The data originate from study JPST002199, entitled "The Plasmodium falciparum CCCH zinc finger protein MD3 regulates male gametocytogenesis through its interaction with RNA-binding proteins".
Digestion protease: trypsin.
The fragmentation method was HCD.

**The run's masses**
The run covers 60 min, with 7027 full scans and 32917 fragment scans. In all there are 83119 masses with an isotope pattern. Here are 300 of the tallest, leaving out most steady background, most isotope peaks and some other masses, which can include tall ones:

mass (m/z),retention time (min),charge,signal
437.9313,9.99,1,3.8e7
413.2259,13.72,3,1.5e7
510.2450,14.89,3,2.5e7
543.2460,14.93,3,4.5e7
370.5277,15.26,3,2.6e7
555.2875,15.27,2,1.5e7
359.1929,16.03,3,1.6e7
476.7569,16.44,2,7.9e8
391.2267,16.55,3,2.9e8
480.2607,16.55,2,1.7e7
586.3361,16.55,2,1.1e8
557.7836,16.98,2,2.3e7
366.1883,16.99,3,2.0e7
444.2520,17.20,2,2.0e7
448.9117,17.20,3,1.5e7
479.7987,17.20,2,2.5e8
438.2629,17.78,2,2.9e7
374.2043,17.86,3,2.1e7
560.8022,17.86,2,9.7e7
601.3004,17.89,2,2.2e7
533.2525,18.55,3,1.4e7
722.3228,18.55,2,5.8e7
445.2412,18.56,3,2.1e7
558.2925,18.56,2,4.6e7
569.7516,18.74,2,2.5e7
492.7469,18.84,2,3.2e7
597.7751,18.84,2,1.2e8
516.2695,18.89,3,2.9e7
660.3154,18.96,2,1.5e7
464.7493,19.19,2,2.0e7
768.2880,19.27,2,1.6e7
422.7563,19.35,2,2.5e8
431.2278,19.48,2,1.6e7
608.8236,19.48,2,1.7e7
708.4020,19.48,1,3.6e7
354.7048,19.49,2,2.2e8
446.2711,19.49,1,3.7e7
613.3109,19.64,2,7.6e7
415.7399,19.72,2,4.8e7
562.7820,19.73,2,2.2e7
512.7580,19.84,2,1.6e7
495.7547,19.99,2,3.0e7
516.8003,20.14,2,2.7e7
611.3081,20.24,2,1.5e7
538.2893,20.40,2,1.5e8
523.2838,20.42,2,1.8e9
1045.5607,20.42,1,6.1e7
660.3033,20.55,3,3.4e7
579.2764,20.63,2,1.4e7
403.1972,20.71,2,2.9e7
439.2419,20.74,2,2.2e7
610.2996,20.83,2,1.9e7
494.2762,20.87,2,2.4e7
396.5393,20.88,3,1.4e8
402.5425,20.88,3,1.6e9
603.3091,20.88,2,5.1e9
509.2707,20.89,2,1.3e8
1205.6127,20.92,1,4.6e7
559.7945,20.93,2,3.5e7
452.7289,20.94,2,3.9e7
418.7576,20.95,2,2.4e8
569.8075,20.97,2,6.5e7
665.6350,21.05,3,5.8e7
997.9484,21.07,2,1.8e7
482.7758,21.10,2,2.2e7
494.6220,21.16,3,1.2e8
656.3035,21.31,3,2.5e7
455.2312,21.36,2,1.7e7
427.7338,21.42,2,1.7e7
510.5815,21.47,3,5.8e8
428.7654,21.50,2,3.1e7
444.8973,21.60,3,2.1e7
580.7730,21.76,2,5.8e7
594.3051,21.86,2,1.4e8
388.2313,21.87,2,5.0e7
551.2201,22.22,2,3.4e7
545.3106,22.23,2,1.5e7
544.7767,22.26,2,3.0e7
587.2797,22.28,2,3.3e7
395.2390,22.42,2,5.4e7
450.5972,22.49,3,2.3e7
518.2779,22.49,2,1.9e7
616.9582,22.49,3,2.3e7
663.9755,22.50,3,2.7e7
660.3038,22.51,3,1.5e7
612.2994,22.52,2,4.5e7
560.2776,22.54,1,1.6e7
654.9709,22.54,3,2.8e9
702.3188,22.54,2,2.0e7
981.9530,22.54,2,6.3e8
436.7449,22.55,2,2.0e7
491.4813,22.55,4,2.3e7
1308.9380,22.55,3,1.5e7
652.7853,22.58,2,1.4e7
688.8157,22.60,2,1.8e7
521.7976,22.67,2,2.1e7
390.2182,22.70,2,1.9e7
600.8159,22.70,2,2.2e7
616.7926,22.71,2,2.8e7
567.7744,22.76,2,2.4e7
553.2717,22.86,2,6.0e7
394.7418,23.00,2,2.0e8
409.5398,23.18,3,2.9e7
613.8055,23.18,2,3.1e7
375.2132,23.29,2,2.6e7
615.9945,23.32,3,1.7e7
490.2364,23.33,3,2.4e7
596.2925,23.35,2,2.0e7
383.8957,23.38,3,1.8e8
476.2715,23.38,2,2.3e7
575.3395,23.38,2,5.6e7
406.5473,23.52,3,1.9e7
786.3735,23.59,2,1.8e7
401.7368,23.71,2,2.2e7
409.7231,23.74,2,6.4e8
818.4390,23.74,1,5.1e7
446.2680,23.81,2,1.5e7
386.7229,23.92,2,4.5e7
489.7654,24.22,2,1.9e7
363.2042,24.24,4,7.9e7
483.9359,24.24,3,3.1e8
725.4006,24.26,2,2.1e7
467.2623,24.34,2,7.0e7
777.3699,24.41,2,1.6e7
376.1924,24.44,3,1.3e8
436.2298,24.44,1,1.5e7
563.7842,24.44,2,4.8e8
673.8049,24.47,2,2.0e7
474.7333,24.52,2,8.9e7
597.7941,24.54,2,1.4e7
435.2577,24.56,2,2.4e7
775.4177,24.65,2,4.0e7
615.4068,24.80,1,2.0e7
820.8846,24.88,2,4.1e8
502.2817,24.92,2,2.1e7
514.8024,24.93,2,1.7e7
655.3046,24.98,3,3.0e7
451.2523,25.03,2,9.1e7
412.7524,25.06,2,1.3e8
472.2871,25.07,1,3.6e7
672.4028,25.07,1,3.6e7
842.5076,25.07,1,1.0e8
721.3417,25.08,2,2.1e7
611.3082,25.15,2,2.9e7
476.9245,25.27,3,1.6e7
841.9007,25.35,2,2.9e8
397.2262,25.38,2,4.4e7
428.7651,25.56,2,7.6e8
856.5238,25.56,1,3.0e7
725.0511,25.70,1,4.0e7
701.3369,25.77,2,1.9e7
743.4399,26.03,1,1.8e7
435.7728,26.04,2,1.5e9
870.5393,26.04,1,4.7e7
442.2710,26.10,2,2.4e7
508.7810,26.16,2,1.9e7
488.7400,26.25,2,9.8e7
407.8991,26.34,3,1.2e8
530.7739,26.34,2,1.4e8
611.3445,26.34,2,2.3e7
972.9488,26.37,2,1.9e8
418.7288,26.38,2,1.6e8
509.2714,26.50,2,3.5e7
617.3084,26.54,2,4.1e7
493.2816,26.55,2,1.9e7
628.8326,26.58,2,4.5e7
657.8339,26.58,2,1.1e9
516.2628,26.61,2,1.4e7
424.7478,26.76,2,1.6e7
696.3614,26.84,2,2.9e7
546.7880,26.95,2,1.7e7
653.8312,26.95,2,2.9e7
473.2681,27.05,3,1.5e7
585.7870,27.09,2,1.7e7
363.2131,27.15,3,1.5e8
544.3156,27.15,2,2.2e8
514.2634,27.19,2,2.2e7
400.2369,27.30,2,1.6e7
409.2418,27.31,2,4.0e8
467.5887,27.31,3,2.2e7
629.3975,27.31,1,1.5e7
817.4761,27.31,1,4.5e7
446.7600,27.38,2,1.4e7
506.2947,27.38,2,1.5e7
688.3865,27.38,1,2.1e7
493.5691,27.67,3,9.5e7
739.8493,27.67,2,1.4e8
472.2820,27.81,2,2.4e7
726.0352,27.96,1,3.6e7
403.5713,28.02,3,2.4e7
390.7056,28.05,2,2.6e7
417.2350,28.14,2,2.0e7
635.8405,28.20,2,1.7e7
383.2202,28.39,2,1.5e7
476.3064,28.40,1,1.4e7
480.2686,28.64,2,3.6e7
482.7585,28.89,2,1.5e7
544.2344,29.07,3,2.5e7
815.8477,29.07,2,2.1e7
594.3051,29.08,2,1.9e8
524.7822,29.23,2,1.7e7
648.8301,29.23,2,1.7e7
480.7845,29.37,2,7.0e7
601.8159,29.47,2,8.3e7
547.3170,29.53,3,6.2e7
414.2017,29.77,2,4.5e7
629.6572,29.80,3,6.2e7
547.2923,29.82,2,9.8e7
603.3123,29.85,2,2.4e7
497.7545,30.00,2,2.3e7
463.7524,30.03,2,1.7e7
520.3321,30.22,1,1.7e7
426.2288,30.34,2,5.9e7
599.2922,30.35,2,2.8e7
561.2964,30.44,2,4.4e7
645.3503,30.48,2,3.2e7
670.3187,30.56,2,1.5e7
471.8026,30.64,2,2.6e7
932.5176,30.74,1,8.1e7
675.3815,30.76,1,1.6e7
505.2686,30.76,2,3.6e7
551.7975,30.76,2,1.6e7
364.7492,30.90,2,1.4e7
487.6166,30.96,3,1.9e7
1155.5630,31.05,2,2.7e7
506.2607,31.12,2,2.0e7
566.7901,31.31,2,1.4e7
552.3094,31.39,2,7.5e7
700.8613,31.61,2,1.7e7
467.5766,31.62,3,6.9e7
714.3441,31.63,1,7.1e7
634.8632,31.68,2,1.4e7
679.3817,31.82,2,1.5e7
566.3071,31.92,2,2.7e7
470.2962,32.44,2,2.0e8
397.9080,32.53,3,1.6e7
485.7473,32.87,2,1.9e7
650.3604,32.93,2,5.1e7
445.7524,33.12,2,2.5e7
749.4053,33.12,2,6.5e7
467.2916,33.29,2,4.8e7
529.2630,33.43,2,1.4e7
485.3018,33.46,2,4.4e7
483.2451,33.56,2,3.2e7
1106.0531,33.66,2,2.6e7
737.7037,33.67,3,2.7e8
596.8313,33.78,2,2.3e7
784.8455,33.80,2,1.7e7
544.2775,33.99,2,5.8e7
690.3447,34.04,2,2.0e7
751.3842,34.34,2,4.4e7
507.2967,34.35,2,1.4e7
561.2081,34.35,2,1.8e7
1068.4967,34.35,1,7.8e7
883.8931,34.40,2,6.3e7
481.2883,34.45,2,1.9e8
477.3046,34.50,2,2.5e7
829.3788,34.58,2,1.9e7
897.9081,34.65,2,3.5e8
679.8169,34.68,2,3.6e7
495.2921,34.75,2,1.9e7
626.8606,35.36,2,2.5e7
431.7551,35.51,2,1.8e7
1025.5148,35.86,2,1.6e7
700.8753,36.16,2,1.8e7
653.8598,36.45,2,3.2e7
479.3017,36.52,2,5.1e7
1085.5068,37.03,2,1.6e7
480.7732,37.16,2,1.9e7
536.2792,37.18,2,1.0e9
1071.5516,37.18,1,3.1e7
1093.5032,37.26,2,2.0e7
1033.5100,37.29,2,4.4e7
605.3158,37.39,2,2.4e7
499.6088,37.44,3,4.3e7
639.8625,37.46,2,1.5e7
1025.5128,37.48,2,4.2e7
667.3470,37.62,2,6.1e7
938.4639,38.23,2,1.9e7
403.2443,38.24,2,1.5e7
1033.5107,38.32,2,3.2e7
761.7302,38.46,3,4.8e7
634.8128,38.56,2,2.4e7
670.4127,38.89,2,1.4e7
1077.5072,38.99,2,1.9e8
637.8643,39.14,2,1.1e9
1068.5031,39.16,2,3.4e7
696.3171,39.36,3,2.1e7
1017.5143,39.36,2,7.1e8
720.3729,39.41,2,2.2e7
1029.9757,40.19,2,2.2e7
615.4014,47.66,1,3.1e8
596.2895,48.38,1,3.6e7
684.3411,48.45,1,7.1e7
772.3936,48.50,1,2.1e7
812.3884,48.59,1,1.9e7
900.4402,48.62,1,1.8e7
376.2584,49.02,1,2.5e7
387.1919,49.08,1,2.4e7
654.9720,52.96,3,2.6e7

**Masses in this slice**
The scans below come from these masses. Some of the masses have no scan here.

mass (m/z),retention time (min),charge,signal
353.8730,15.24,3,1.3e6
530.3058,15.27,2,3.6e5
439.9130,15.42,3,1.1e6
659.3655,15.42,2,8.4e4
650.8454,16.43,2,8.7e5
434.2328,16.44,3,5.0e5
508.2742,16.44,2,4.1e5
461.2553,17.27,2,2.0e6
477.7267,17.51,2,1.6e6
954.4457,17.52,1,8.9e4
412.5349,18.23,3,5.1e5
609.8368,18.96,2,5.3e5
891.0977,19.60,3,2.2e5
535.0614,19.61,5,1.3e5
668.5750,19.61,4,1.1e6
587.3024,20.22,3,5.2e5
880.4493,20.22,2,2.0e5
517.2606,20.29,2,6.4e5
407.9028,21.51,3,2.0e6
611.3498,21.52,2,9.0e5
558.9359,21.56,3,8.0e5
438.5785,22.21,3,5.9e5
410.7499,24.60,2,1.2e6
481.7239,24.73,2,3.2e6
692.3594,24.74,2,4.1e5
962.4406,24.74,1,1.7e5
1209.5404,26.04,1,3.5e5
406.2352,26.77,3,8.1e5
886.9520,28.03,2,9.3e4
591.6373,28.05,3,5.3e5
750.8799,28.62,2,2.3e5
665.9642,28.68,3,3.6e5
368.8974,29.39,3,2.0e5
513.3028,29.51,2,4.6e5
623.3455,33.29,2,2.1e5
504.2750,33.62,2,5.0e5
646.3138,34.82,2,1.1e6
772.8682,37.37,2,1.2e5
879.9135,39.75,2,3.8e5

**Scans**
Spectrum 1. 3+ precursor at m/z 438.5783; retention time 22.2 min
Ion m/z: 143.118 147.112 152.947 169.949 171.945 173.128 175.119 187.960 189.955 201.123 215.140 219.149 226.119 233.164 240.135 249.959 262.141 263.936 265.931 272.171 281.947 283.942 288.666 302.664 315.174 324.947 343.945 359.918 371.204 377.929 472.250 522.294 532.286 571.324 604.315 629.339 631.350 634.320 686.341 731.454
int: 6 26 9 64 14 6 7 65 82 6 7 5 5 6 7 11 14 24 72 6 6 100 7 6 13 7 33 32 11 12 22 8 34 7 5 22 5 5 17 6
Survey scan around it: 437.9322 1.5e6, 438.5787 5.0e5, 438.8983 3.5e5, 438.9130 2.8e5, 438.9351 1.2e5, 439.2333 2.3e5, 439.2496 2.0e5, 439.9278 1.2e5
Best hit: EKLNHAVFIDK
Confidence: high, 90%
Competing matches: none in contention
Assignments: y_1 at 147.112; y_2 at 262.141; y_4 at 522.294; y_8++ at 472.250; y_8+++ at 315.174; b_2-H2O at 240.135; b_5-H2O at 604.315; b_5-H2O++ at 302.664

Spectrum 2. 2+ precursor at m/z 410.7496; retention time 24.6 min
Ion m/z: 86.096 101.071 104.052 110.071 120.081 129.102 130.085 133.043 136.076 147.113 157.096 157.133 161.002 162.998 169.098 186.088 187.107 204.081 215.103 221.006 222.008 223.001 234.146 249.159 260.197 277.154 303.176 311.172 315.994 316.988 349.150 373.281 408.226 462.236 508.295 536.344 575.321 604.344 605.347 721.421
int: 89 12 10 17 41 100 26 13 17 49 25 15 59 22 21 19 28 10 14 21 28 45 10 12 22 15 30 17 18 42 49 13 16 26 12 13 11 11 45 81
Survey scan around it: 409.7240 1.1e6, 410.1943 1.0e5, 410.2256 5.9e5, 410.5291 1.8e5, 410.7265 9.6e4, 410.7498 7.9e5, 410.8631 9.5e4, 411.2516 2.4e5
Best hit: VGQYLIK
Confidence: very high, 99%
Competing matches: none in contention
Assignments: y_1 at 147.113; y_2 at 260.197; y_3 at 373.281; y_4 at 536.344; y_6 at 721.421; b_2 at 157.096; y_1-NH3 at 130.085; a_2 at 129.102; internal GQY at 349.150; internal GQYL at 462.236; imm(L/I) at 86.096; imm(Q) at 101.071; imm(Y) at 136.076

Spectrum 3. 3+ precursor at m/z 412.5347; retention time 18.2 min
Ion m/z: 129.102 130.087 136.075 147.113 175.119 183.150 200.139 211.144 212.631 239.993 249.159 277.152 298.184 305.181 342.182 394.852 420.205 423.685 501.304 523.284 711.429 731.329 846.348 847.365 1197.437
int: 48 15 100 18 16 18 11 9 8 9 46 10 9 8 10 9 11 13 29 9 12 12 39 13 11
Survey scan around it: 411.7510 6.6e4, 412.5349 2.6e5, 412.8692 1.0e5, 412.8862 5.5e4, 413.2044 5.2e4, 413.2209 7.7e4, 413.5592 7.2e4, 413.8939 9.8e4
Best hit: LYIDSSHDSAK
Confidence: very high, 99%
Competing matches: none in contention
Assignments: y_1 at 147.113; y_3 at 305.181; y_4 at 420.205; y_7 at 731.329; y_8 at 846.348; y_8++ at 423.685; b_2 at 277.152; y_1-H2O at 129.102; y_1-NH3 at 130.087; y_2-H2O at 200.139; a_2 at 249.159; imm(Y) at 136.075

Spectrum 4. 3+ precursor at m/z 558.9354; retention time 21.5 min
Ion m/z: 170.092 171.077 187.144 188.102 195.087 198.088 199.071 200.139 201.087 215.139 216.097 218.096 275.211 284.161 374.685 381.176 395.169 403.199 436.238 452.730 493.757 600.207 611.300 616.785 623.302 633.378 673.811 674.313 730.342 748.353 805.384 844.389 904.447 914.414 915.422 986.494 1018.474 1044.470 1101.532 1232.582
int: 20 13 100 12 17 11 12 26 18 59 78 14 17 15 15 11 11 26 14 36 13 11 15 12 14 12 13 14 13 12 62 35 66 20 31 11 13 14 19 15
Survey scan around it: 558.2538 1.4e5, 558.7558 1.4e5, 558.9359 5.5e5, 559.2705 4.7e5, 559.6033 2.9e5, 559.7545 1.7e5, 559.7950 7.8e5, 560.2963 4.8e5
Best hit: TNINMDDTHMNIKK
Confidence: very high, 99%
Competing matches: none in contention
Assignments: y_2 at 275.211; y_5 at 633.378; y_7++ at 436.238; y_8 at 986.494; y_8++ at 493.757; y_9 at 1101.532; y_10 at 1232.582; y_10++ at 616.785; y_11++ at 673.811; y_12++ at 730.342; b_2 at 216.097; b_2-H2O at 198.088; b_2-NH3 at 199.071; a_2 at 188.102; y_11++ iso1 at 674.313

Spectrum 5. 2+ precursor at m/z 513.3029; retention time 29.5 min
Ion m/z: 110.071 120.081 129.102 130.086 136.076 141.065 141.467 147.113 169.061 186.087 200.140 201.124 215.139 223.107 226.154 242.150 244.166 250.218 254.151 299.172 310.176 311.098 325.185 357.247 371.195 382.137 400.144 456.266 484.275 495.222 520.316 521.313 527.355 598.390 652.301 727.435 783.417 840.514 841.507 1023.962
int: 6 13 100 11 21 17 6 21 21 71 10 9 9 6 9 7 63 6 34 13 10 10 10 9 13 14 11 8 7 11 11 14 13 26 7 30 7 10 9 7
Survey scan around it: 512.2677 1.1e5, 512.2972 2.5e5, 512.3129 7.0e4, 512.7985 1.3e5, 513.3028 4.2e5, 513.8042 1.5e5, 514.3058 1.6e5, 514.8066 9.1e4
Best hit: ANIEAGILPK
Confidence: very high, 99%
Competing matches: none in contention
Assignments: y_1 at 147.113; y_2 at 244.166; y_3 at 357.247; y_5 at 527.355; y_6 at 598.390; y_7 at 727.435; y_8 at 840.514; b_2 at 186.087; b_3 at 299.172; y_1-H2O at 129.102; y_1-NH3 at 130.086; y_2-H2O at 226.154; b_2-NH3 at 169.061; internal AGI at 242.150; internal IEAG at 371.195

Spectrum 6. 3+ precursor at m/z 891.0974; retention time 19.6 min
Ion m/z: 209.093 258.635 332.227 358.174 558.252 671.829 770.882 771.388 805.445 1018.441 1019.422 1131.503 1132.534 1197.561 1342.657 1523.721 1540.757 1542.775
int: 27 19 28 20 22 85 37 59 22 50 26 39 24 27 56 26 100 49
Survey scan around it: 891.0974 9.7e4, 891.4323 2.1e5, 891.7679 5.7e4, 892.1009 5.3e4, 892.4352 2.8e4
Best hit: NKDAESSTGQIPTPTESSHGISDGKK
Confidence: low, 60%
Competing matches: anything else [low, 40%]
Assignments: y_3 at 332.227; y_13 at 1342.657; y_13++ at 671.829; y_15 at 1540.757; y_15++ at 770.882; b_3 at 358.174; b_5 at 558.252; b_10 at 1018.441; y_15-NH3 at 1523.721; y_15++ iso1 at 771.388

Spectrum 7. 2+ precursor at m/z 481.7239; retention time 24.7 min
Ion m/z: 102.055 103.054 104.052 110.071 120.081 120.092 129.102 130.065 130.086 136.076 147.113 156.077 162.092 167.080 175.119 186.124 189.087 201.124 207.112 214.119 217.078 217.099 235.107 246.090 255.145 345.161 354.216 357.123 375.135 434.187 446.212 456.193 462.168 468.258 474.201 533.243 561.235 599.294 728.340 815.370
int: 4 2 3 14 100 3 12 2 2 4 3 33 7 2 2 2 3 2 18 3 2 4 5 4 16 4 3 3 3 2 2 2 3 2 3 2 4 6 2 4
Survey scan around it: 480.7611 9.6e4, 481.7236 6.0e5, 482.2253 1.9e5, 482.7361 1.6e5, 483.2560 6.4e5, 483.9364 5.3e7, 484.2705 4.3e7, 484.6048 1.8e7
Best hit: FSEMNVVH
Confidence: very high, 99%
Competing matches: none in contention
Assignments: y_1 at 156.077; y_2 at 255.145; y_3 at 354.216; y_4 at 468.258; y_5 at 599.294; y_6 at 728.340; y_7 at 815.370; b_2 at 235.107; b_2-H2O at 217.099; a_2 at 207.112; internal NV-CO at 186.124; internal NV at 214.119; internal MN at 246.090; internal MNV at 345.161; internal EMN-H2O at 357.123; internal EMN at 375.135; internal SEMN at 462.168; internal EMNV at 474.201; imm(E) at 102.055; imm(M) at 104.052; imm(H) at 110.071; imm(F) at 120.081

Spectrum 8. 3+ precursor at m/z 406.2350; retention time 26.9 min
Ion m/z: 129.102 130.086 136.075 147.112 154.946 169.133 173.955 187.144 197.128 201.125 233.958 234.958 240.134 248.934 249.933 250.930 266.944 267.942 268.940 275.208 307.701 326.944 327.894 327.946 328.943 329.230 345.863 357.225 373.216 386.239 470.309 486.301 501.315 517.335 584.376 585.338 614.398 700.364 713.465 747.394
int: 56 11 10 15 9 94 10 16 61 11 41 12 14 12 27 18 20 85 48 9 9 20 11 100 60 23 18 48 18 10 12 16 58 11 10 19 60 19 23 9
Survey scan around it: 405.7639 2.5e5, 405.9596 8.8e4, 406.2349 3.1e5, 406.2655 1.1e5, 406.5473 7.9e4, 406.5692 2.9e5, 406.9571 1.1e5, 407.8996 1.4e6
Best hit: RSILDDIEKK
Confidence: very high, 99%
Competing matches: none in contention
Assignments: y_1 at 147.112; y_2 at 275.208; y_4 at 517.335; y_6 at 747.394; b_3 at 357.225; b_4 at 470.309; b_5 at 585.338; b_6 at 700.364; y_1-H2O at 129.102; y_1-NH3 at 130.086; y_3-H2O at 386.239; a_3 at 329.230

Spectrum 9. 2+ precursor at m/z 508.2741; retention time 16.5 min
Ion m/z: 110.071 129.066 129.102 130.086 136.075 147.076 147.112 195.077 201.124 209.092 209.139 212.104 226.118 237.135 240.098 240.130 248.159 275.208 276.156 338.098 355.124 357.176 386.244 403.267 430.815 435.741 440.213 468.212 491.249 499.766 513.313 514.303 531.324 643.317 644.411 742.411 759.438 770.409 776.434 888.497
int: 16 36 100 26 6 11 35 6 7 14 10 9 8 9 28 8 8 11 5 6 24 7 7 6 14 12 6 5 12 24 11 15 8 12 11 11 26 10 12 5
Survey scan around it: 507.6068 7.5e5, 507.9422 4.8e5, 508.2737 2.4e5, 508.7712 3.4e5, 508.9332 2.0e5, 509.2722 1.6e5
Best hit: no peptide assigned

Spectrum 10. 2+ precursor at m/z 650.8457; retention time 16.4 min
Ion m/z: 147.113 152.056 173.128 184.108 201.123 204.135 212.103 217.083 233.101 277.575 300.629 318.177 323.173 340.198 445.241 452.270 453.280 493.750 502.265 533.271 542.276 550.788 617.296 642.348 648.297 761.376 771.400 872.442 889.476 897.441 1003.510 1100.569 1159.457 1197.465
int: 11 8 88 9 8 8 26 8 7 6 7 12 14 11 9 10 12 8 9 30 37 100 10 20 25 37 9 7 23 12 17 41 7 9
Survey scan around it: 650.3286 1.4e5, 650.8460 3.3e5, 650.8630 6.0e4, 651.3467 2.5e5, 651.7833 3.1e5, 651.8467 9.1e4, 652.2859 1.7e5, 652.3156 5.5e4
Best hit: SIPNKLDSQNGK
Confidence: very high, 99%
Competing matches: none in contention
Assignments: y_1 at 147.113; y_2 at 204.135; y_3 at 318.177; y_5 at 533.271; y_6 at 648.297; y_7 at 761.376; y_8 at 889.476; y_8++ at 445.241; y_9 at 1003.510; y_9++ at 502.265; y_10 at 1100.569; y_10++ at 550.788; b_2 at 201.123; y_8-NH3 at 872.442; y_9-NH3++ at 493.750; y_10-NH3++ at 542.276; a_2 at 173.128; internal PN-CO at 184.108; internal PN at 212.103; internal PNK at 340.198; internal IPNK at 453.280

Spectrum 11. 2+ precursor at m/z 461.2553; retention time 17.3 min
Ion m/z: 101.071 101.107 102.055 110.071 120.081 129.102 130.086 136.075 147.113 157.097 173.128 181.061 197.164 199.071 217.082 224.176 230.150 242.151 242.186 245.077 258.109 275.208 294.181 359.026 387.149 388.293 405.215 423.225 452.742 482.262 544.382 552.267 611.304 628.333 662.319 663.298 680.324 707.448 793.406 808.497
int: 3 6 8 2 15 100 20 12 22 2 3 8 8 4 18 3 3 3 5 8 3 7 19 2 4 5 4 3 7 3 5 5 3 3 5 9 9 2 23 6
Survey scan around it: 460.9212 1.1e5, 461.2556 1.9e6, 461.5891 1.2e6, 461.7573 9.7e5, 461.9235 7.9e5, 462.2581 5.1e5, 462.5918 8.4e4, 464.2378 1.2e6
Best hit: KLQEEFK
Confidence: very high, 99%
Competing matches: none in contention
Assignments: y_1 at 147.113; y_2 at 294.181; y_3 at 423.225; y_4 at 552.267; y_5 at 680.324; y_6 at 793.406; b_2 at 242.186; b_5 at 628.333; y_1-H2O at 129.102; y_1-NH3 at 130.086; y_3-H2O at 405.215; y_5-H2O at 662.319; y_5-NH3 at 663.298; b_2-H2O at 224.176; b_4-NH3 at 482.262; b_5-NH3 at 611.304; a_1 at 101.107; parent-NH3++ at 452.742; internal LQ at 242.151; internal QE at 258.109; internal QEE at 387.149; imm(Q) at 101.071; imm(E) at 102.055; imm(F) at 120.081

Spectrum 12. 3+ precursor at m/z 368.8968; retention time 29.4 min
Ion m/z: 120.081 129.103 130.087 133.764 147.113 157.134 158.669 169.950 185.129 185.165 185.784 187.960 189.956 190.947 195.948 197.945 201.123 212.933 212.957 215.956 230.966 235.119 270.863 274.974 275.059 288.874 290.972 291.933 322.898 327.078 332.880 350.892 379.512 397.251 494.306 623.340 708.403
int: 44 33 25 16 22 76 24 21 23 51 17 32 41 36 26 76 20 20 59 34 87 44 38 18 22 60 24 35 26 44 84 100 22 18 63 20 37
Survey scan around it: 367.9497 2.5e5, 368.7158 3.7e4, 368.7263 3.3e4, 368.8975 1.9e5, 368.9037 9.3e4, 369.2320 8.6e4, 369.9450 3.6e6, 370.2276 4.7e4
Best hit: unassigned

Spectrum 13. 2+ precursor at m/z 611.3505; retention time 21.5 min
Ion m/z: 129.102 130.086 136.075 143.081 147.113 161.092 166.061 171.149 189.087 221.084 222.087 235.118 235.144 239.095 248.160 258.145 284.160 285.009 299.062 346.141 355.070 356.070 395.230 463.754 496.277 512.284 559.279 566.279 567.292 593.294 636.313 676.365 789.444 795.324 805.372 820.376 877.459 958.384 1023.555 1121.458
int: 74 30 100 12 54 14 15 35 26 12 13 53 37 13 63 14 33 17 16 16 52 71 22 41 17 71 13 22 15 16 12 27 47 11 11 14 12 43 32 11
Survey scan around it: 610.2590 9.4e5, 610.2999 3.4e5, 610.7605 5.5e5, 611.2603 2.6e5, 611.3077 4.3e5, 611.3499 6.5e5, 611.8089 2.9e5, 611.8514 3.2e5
Best hit: VVPHINSSLQK
Confidence: very high, 99%
Competing matches: none in contention
Assignments: y_1 at 147.113; y_6 at 676.365; y_7 at 789.444; y_7++ at 395.230; y_8++ at 463.754; y_9 at 1023.555; y_9++ at 512.284; y_1-H2O at 129.102; y_1-NH3 at 130.086; y_2-NH3 at 258.145; a_2 at 171.149; internal PHINSS at 636.313

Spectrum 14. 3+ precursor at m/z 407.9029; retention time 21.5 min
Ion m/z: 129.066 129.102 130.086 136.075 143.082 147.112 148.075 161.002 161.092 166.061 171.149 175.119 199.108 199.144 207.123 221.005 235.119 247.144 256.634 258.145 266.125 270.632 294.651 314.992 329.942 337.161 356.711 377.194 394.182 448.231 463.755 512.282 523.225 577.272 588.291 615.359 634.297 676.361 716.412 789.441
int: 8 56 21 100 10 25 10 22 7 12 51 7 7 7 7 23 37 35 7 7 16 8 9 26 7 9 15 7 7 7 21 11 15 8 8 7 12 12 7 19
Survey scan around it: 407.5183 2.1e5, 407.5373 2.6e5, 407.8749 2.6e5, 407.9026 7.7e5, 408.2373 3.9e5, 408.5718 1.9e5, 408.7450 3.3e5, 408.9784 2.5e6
The same neutral mass as scan 13, in a different charge state and at about the same time. Recurring here: scan 13's y_1, y_6, y_7, y_8++ and y_9++.
Best hit: VVPHINSSLQK
Confidence: very high, 99%
Competing matches: none in contention
Assignments: y_1 at 147.112; y_6 at 676.361; y_7 at 789.441; y_8++ at 463.755; y_9++ at 512.282; b_2 at 199.144; y_1-H2O at 129.102; y_1-NH3 at 130.086; y_2-NH3 at 258.145; a_2 at 171.149

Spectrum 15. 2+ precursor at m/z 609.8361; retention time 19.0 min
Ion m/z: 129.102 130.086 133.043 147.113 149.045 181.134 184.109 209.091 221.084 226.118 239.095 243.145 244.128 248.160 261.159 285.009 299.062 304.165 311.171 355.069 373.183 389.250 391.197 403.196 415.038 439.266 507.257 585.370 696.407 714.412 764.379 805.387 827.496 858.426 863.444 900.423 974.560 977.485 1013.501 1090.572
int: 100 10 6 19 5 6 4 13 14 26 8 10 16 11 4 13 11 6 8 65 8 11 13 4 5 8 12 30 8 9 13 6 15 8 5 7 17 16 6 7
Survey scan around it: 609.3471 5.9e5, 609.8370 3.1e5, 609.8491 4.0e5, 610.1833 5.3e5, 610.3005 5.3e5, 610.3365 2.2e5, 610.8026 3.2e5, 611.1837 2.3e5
Best hit: KLNVSSNDITK
Confidence: very high, 99%
Competing matches: none in contention
Assignments: y_1 at 147.113; y_2 at 248.160; y_7 at 764.379; y_8 at 863.444; y_9 at 977.485; y_10 at 1090.572; b_8 at 858.426; y_1-H2O at 129.102; y_1-NH3 at 130.086
Probable co-eluting peptide: DKFLEPVNKK (2+), giving b_2 at 244.128; y_3 at 389.250; b_3 at 391.197; y_5 at 585.370; y_6 at 714.412; y_7 at 827.496; y_8 at 974.560

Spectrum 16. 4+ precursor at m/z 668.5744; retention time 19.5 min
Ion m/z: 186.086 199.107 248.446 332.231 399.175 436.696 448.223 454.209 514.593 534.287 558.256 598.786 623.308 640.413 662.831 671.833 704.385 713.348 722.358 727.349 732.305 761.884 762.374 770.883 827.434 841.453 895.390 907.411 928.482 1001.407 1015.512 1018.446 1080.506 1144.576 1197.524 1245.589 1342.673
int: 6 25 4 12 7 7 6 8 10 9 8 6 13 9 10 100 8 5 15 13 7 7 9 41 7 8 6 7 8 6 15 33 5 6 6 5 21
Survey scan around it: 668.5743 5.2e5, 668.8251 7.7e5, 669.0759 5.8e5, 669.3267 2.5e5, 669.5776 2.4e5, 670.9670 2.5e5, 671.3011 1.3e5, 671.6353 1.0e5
Best hit: NKDAESSTGQIPTPTESSHGISDGKK
Confidence: very high, 99%
Competing matches: none in contention
Assignments: y_3 at 332.231; y_5 at 534.287; y_7 at 704.385; y_8 at 841.453; y_9 at 928.482; y_10 at 1015.512; y_11 at 1144.576; y_12 at 1245.589; y_12++ at 623.308; y_13 at 1342.673; y_13++ at 671.833; y_13+++ at 448.223; y_14++ at 722.358; y_15++ at 770.883; y_16++ at 827.434; b_5 at 558.256; b_7 at 732.305; b_10 at 1018.446; b_21+++ at 713.348; y_13-H2O++ at 662.831; y_15-H2O++ at 761.884; y_15-NH3++ at 762.374; b_9-H2O++ at 436.696; b_10-NH3 at 1001.407; b_18-NH3++ at 907.411; internal GQ at 186.086; internal PT at 199.107

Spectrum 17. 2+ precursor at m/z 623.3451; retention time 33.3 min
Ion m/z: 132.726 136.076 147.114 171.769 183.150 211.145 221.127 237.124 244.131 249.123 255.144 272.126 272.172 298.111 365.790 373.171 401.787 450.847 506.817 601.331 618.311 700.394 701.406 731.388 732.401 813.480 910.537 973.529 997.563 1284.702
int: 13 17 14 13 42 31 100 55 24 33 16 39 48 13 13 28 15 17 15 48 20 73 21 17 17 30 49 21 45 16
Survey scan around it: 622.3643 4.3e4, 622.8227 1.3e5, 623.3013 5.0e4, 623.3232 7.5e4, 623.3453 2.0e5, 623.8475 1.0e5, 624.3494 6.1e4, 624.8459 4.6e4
Best hit: TFSPIVTVEPR
Confidence: very high, 99%
Competing matches: none in contention
Assignments: y_2 at 272.172; y_5 at 601.331; y_6 at 700.394; y_7 at 813.480; y_8 at 910.537; y_9 at 997.563; b_2 at 249.123; y_2-NH3 at 255.144; a_2 at 221.127; internal PI-CO at 183.150; internal PI at 211.145

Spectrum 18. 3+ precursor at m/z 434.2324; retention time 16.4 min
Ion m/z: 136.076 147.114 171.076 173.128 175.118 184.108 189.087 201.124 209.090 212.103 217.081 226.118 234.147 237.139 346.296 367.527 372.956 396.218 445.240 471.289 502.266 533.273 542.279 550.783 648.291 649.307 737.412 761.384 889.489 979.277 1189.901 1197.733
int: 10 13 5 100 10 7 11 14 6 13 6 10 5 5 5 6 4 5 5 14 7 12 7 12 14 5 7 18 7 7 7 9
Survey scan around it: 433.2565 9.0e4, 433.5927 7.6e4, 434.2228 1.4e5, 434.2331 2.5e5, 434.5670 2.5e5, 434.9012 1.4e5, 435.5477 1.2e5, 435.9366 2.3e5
The same neutral mass as scan 10, in a different charge state and at about the same time. Recurring here: scan 10's y_1, y_5, y_6, y_7, y_8, y_8++, y_9++ and y_10++.
Best hit: SIPNKLDSQNGK
Confidence: very high, 99%
Competing matches: none in contention
Assignments: y_1 at 147.114; y_5 at 533.273; y_6 at 648.291; y_7 at 761.384; y_8 at 889.489; y_8++ at 445.240; y_9++ at 502.266; y_10++ at 550.783; b_2 at 201.124; y_10-NH3++ at 542.279; a_2 at 173.128; internal PN-CO at 184.108; internal PN at 212.103

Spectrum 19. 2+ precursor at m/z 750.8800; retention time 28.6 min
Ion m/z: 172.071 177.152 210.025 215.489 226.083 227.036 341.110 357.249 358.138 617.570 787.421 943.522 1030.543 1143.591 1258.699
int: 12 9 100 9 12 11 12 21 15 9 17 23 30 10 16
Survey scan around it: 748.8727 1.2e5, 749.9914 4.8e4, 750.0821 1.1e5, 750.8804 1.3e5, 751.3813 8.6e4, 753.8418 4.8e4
Best hit: NGADLSGVTEEAPLK
Confidence: high, 90%
Competing matches: none in contention
Assignments: y_3 at 357.249; y_7 at 787.421; y_9 at 943.522; y_10 at 1030.543; b_2 at 172.071; b_4 at 358.138; b_3-NH3 at 226.083; b_4-NH3 at 341.110

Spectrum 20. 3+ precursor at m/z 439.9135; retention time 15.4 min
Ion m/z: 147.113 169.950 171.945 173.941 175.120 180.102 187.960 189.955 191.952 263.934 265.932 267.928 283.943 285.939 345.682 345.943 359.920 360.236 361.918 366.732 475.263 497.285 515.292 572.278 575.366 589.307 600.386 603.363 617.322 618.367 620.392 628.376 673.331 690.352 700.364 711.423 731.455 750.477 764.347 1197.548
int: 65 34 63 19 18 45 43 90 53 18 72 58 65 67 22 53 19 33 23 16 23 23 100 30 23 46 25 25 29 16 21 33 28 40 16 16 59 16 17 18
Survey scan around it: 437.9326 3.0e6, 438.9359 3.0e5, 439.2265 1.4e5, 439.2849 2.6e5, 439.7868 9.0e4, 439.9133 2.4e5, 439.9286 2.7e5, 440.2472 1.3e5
Best hit: SRGITITNDKGR
Confidence: very high, 99%
Competing matches: none in contention
Assignments: y_1 at 175.120; y_3 at 360.236; y_4 at 475.263; y_5 at 589.307; y_6 at 690.352; y_6++ at 345.682; b_5 at 515.292; b_6 at 628.376; y_5-NH3 at 572.278; y_6-NH3 at 673.331; b_5-H2O at 497.285; b_7-H2O at 711.423; a_6 at 600.386

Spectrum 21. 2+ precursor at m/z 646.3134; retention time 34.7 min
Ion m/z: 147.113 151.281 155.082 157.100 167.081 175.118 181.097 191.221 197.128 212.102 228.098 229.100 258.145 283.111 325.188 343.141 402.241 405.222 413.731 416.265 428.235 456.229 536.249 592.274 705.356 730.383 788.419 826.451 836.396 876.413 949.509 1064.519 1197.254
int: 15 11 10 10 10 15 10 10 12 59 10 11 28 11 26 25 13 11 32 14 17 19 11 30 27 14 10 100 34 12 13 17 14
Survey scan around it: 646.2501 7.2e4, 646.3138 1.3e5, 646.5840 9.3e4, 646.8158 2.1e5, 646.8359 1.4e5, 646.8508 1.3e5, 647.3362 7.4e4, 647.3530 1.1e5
Best hit: MPNIMIGMEQK
Confidence: very high, 99%
Competing matches: none in contention
Assignments: y_1 at 147.113; y_5 at 592.274; y_6 at 705.356; y_7 at 836.396; b_2 at 229.100; b_3 at 343.141; b_4 at 456.229; y_2-NH3 at 258.145; internal PNI at 325.188

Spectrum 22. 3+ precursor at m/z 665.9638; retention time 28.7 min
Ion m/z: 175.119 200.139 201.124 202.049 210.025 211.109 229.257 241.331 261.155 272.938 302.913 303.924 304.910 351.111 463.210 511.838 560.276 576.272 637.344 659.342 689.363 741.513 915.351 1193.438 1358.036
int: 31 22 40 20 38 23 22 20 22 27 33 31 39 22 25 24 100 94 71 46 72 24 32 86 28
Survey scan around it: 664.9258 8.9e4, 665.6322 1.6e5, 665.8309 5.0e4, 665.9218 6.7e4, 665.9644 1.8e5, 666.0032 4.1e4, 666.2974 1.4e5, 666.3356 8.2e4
Best hit: SDMIHDDTYDIINSNNK isolated at M+1
Confidence: high, 90%
Competing matches: none in contention
Assignments: y_2 at 261.155; y_5 at 576.272; y_6 at 689.363; b_8 at 915.351; b_10 at 1193.438

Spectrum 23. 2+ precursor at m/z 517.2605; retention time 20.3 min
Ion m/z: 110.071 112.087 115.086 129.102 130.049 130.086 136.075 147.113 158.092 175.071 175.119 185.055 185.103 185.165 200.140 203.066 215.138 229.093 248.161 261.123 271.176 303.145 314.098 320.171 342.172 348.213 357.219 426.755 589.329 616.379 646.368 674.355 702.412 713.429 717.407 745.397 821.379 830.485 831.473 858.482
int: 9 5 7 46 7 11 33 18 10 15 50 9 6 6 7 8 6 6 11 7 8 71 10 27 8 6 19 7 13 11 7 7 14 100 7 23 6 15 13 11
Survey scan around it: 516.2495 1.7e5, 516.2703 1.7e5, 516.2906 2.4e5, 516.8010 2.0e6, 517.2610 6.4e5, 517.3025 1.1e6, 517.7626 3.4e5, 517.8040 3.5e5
Best hit: DSEINNITK
Confidence: very high, 99%
Competing matches: none in contention
Assignments: y_1 at 147.113; y_2 at 248.161; y_5 at 589.329; y_6 at 702.412; b_2 at 203.066; y_1-H2O at 129.102; y_1-NH3 at 130.086; b_2-H2O at 185.055; b_3-H2O at 314.098; a_2 at 175.071

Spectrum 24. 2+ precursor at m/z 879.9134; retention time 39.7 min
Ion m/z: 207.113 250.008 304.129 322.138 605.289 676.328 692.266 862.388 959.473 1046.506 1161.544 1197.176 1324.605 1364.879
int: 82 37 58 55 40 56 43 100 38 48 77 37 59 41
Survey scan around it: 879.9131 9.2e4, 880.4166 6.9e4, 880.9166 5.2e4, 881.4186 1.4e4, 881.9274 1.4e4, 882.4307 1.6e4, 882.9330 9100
Best hit: SFSLYDALADASEQNK
Confidence: high, 90%
Competing matches: none in contention
Assignments: y_5 at 605.289; y_6 at 676.328; y_8 at 862.388; y_10 at 1046.506; y_11 at 1161.544; y_12 at 1324.605; b_3 at 322.138; b_3-H2O at 304.129; a_2 at 207.113

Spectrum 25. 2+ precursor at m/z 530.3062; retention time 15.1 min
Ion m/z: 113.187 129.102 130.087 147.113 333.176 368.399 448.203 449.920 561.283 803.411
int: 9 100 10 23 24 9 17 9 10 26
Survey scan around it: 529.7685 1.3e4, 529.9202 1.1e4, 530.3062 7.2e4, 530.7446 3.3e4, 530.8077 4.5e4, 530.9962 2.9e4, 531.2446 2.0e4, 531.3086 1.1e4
Best hit: KKLELDGEK
Confidence: very high, 99%
Competing matches: none in contention
Assignments: y_1 at 147.113; y_3 at 333.176; y_4 at 448.203; y_5 at 561.283; y_7 at 803.411; y_1-H2O at 129.102; y_1-NH3 at 130.087

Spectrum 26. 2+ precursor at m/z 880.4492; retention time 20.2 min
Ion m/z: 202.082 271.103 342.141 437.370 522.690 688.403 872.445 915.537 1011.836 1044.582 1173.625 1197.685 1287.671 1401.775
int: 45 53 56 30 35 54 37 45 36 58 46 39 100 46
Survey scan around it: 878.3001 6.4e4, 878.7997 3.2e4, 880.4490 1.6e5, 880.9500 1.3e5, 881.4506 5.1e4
Best hit: NSSALNEEQVQSGIKR
Confidence: high, 90%
Competing matches: none in contention
Assignments: y_6 at 688.403; y_8 at 915.537; y_9 at 1044.582; y_10 at 1173.625; y_11 at 1287.671; b_2 at 202.082; b_3-H2O at 271.103; b_4-H2O at 342.141

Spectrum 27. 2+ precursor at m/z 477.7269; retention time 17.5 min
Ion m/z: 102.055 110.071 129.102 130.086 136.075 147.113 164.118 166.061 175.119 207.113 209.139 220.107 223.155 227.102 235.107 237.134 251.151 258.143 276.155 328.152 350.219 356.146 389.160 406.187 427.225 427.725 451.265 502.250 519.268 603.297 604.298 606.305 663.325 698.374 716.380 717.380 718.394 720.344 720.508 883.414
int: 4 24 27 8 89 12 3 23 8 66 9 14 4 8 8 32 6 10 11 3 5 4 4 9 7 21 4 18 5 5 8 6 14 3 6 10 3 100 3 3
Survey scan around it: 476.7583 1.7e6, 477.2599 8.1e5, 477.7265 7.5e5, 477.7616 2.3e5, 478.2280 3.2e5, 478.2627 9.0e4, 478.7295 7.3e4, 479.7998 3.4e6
Best hit: AYGGSIC(cam)AR
Confidence: very high, 99%
Competing matches: none in contention
Assignments: y_1 at 175.119; y_3 at 406.187; y_4 at 519.268; y_5 at 606.305; y_6 at 663.325; y_7 at 720.344; y_8 at 883.414; b_2 at 235.107; y_3-NH3 at 389.160; y_4-NH3 at 502.250; a_2 at 207.113; internal GSI at 258.143; imm(Y) at 136.075
Probable co-eluting peptide: VHLTPEEK (2+), giving y_1 at 147.113; b_2 at 237.134; y_2 at 276.155; b_3 at 350.219; b_4 at 451.265; y_5 at 603.297; y_6 at 716.380

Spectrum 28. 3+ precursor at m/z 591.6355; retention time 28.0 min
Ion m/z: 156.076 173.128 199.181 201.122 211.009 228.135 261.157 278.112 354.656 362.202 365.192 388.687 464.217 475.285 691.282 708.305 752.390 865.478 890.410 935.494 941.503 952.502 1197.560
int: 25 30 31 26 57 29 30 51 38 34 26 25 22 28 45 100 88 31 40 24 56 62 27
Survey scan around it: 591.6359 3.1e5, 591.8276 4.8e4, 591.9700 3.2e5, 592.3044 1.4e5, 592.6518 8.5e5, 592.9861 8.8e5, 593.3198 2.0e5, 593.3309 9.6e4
Best hit: INHNNDISIYNITNK
Confidence: very high, 99%
Competing matches: none in contention
Assignments: y_2 at 261.157; y_3 at 362.202; y_4 at 475.285; y_6 at 752.390; y_7 at 865.478; y_8 at 952.502; b_2 at 228.135; b_3 at 365.192; b_6 at 708.305; b_6++ at 354.656; y_8-NH3 at 935.494; b_6-NH3 at 691.282; b_8-H2O at 890.410; internal IS-CO at 173.128; internal IS at 201.122; internal YN at 278.112

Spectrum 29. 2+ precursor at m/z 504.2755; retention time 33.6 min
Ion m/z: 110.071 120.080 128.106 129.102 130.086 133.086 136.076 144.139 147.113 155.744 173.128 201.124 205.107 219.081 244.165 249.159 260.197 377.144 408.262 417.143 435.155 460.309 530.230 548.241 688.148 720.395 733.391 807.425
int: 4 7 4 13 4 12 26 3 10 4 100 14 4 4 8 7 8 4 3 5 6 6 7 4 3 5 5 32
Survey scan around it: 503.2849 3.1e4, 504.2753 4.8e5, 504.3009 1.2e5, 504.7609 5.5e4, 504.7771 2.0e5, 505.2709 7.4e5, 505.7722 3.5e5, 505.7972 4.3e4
Best hit: TVSMESLLK
Confidence: very high, 99%
Competing matches: none in contention
Assignments: y_1 at 147.113; y_2 at 260.197; y_4 at 460.309; y_6 at 720.395; y_7 at 807.425; b_2 at 201.124; b_5 at 548.241; y_1-H2O at 129.102; y_1-NH3 at 130.086; b_5-H2O at 530.230; a_2 at 173.128; internal SM at 219.081; internal SMES at 435.155

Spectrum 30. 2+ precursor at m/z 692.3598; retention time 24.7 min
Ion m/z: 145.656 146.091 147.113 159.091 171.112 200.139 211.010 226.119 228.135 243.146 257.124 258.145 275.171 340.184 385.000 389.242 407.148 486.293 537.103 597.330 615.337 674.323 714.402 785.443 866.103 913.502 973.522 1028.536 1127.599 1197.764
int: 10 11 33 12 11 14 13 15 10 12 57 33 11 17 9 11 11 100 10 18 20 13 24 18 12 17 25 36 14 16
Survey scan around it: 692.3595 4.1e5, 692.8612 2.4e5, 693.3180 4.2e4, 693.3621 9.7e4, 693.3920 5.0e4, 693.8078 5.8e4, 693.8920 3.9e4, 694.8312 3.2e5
Best hit: GAQVDQAVEPLEK
Confidence: very high, 99%
Competing matches: none in contention
Assignments: y_1 at 147.113; y_3 at 389.242; y_4 at 486.293; y_5 at 615.337; y_6 at 714.402; y_7 at 785.443; y_8 at 913.502; y_9 at 1028.536; y_10 at 1127.599; b_3 at 257.124; y_2-H2O at 258.145; y_5-H2O at 597.330; internal AV at 171.112; internal QV-CO at 200.139; internal QV at 228.135

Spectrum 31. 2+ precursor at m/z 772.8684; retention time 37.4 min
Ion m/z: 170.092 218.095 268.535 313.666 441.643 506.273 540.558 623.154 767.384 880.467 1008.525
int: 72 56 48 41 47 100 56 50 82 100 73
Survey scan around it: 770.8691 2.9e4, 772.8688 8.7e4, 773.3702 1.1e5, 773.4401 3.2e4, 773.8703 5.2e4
Best hit: NMYQQIFNPSFR
Confidence: high, 90%
Competing matches: none in contention
Assignments: y_4 at 506.273; y_6 at 767.384; y_7 at 880.467; y_8 at 1008.525; a_2 at 218.095

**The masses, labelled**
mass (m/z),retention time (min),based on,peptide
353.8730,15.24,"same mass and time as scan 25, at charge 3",KKLELDGEK
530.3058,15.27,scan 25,KKLELDGEK
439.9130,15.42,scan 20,SRGITITNDKGR
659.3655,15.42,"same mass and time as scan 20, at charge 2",SRGITITNDKGR
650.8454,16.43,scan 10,SIPNKLDSQNGK
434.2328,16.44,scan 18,SIPNKLDSQNGK
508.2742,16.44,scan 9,unassigned
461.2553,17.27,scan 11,KLQEEFK
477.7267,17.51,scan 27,AYGGSIC(cam)AR
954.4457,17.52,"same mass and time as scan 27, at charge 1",AYGGSIC(cam)AR
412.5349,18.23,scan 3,LYIDSSHDSAK
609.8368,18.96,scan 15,KLNVSSNDITK
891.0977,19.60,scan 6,NKDAESSTGQIPTPTESSHGISDGKK (uncertain)
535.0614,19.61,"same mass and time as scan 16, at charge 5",NKDAESSTGQIPTPTESSHGISDGKK
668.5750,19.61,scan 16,NKDAESSTGQIPTPTESSHGISDGKK
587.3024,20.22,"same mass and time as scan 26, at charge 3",NSSALNEEQVQSGIKR
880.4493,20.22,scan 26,NSSALNEEQVQSGIKR
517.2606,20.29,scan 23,DSEINNITK
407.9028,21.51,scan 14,VVPHINSSLQK
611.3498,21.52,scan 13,VVPHINSSLQK
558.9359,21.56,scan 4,TNINMDDTHMNIKK
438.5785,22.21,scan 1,EKLNHAVFIDK
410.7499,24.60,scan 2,VGQYLIK
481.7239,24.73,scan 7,FSEMNVVH
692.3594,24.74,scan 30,GAQVDQAVEPLEK
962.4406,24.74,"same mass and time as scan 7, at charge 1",FSEMNVVH
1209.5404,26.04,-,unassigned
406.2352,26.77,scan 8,RSILDDIEKK
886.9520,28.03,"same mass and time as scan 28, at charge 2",INHNNDISIYNITNK
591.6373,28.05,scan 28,INHNNDISIYNITNK
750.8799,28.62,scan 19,NGADLSGVTEEAPLK
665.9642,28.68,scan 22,SDMIHDDTYDIINSNNK isolated at M+1
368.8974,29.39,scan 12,unassigned
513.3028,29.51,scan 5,ANIEAGILPK
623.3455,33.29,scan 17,TFSPIVTVEPR
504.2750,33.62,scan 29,TVSMESLLK
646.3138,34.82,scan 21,MPNIMIGMEQK
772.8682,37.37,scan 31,NMYQQIFNPSFR
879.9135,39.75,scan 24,SFSLYDALADASEQNK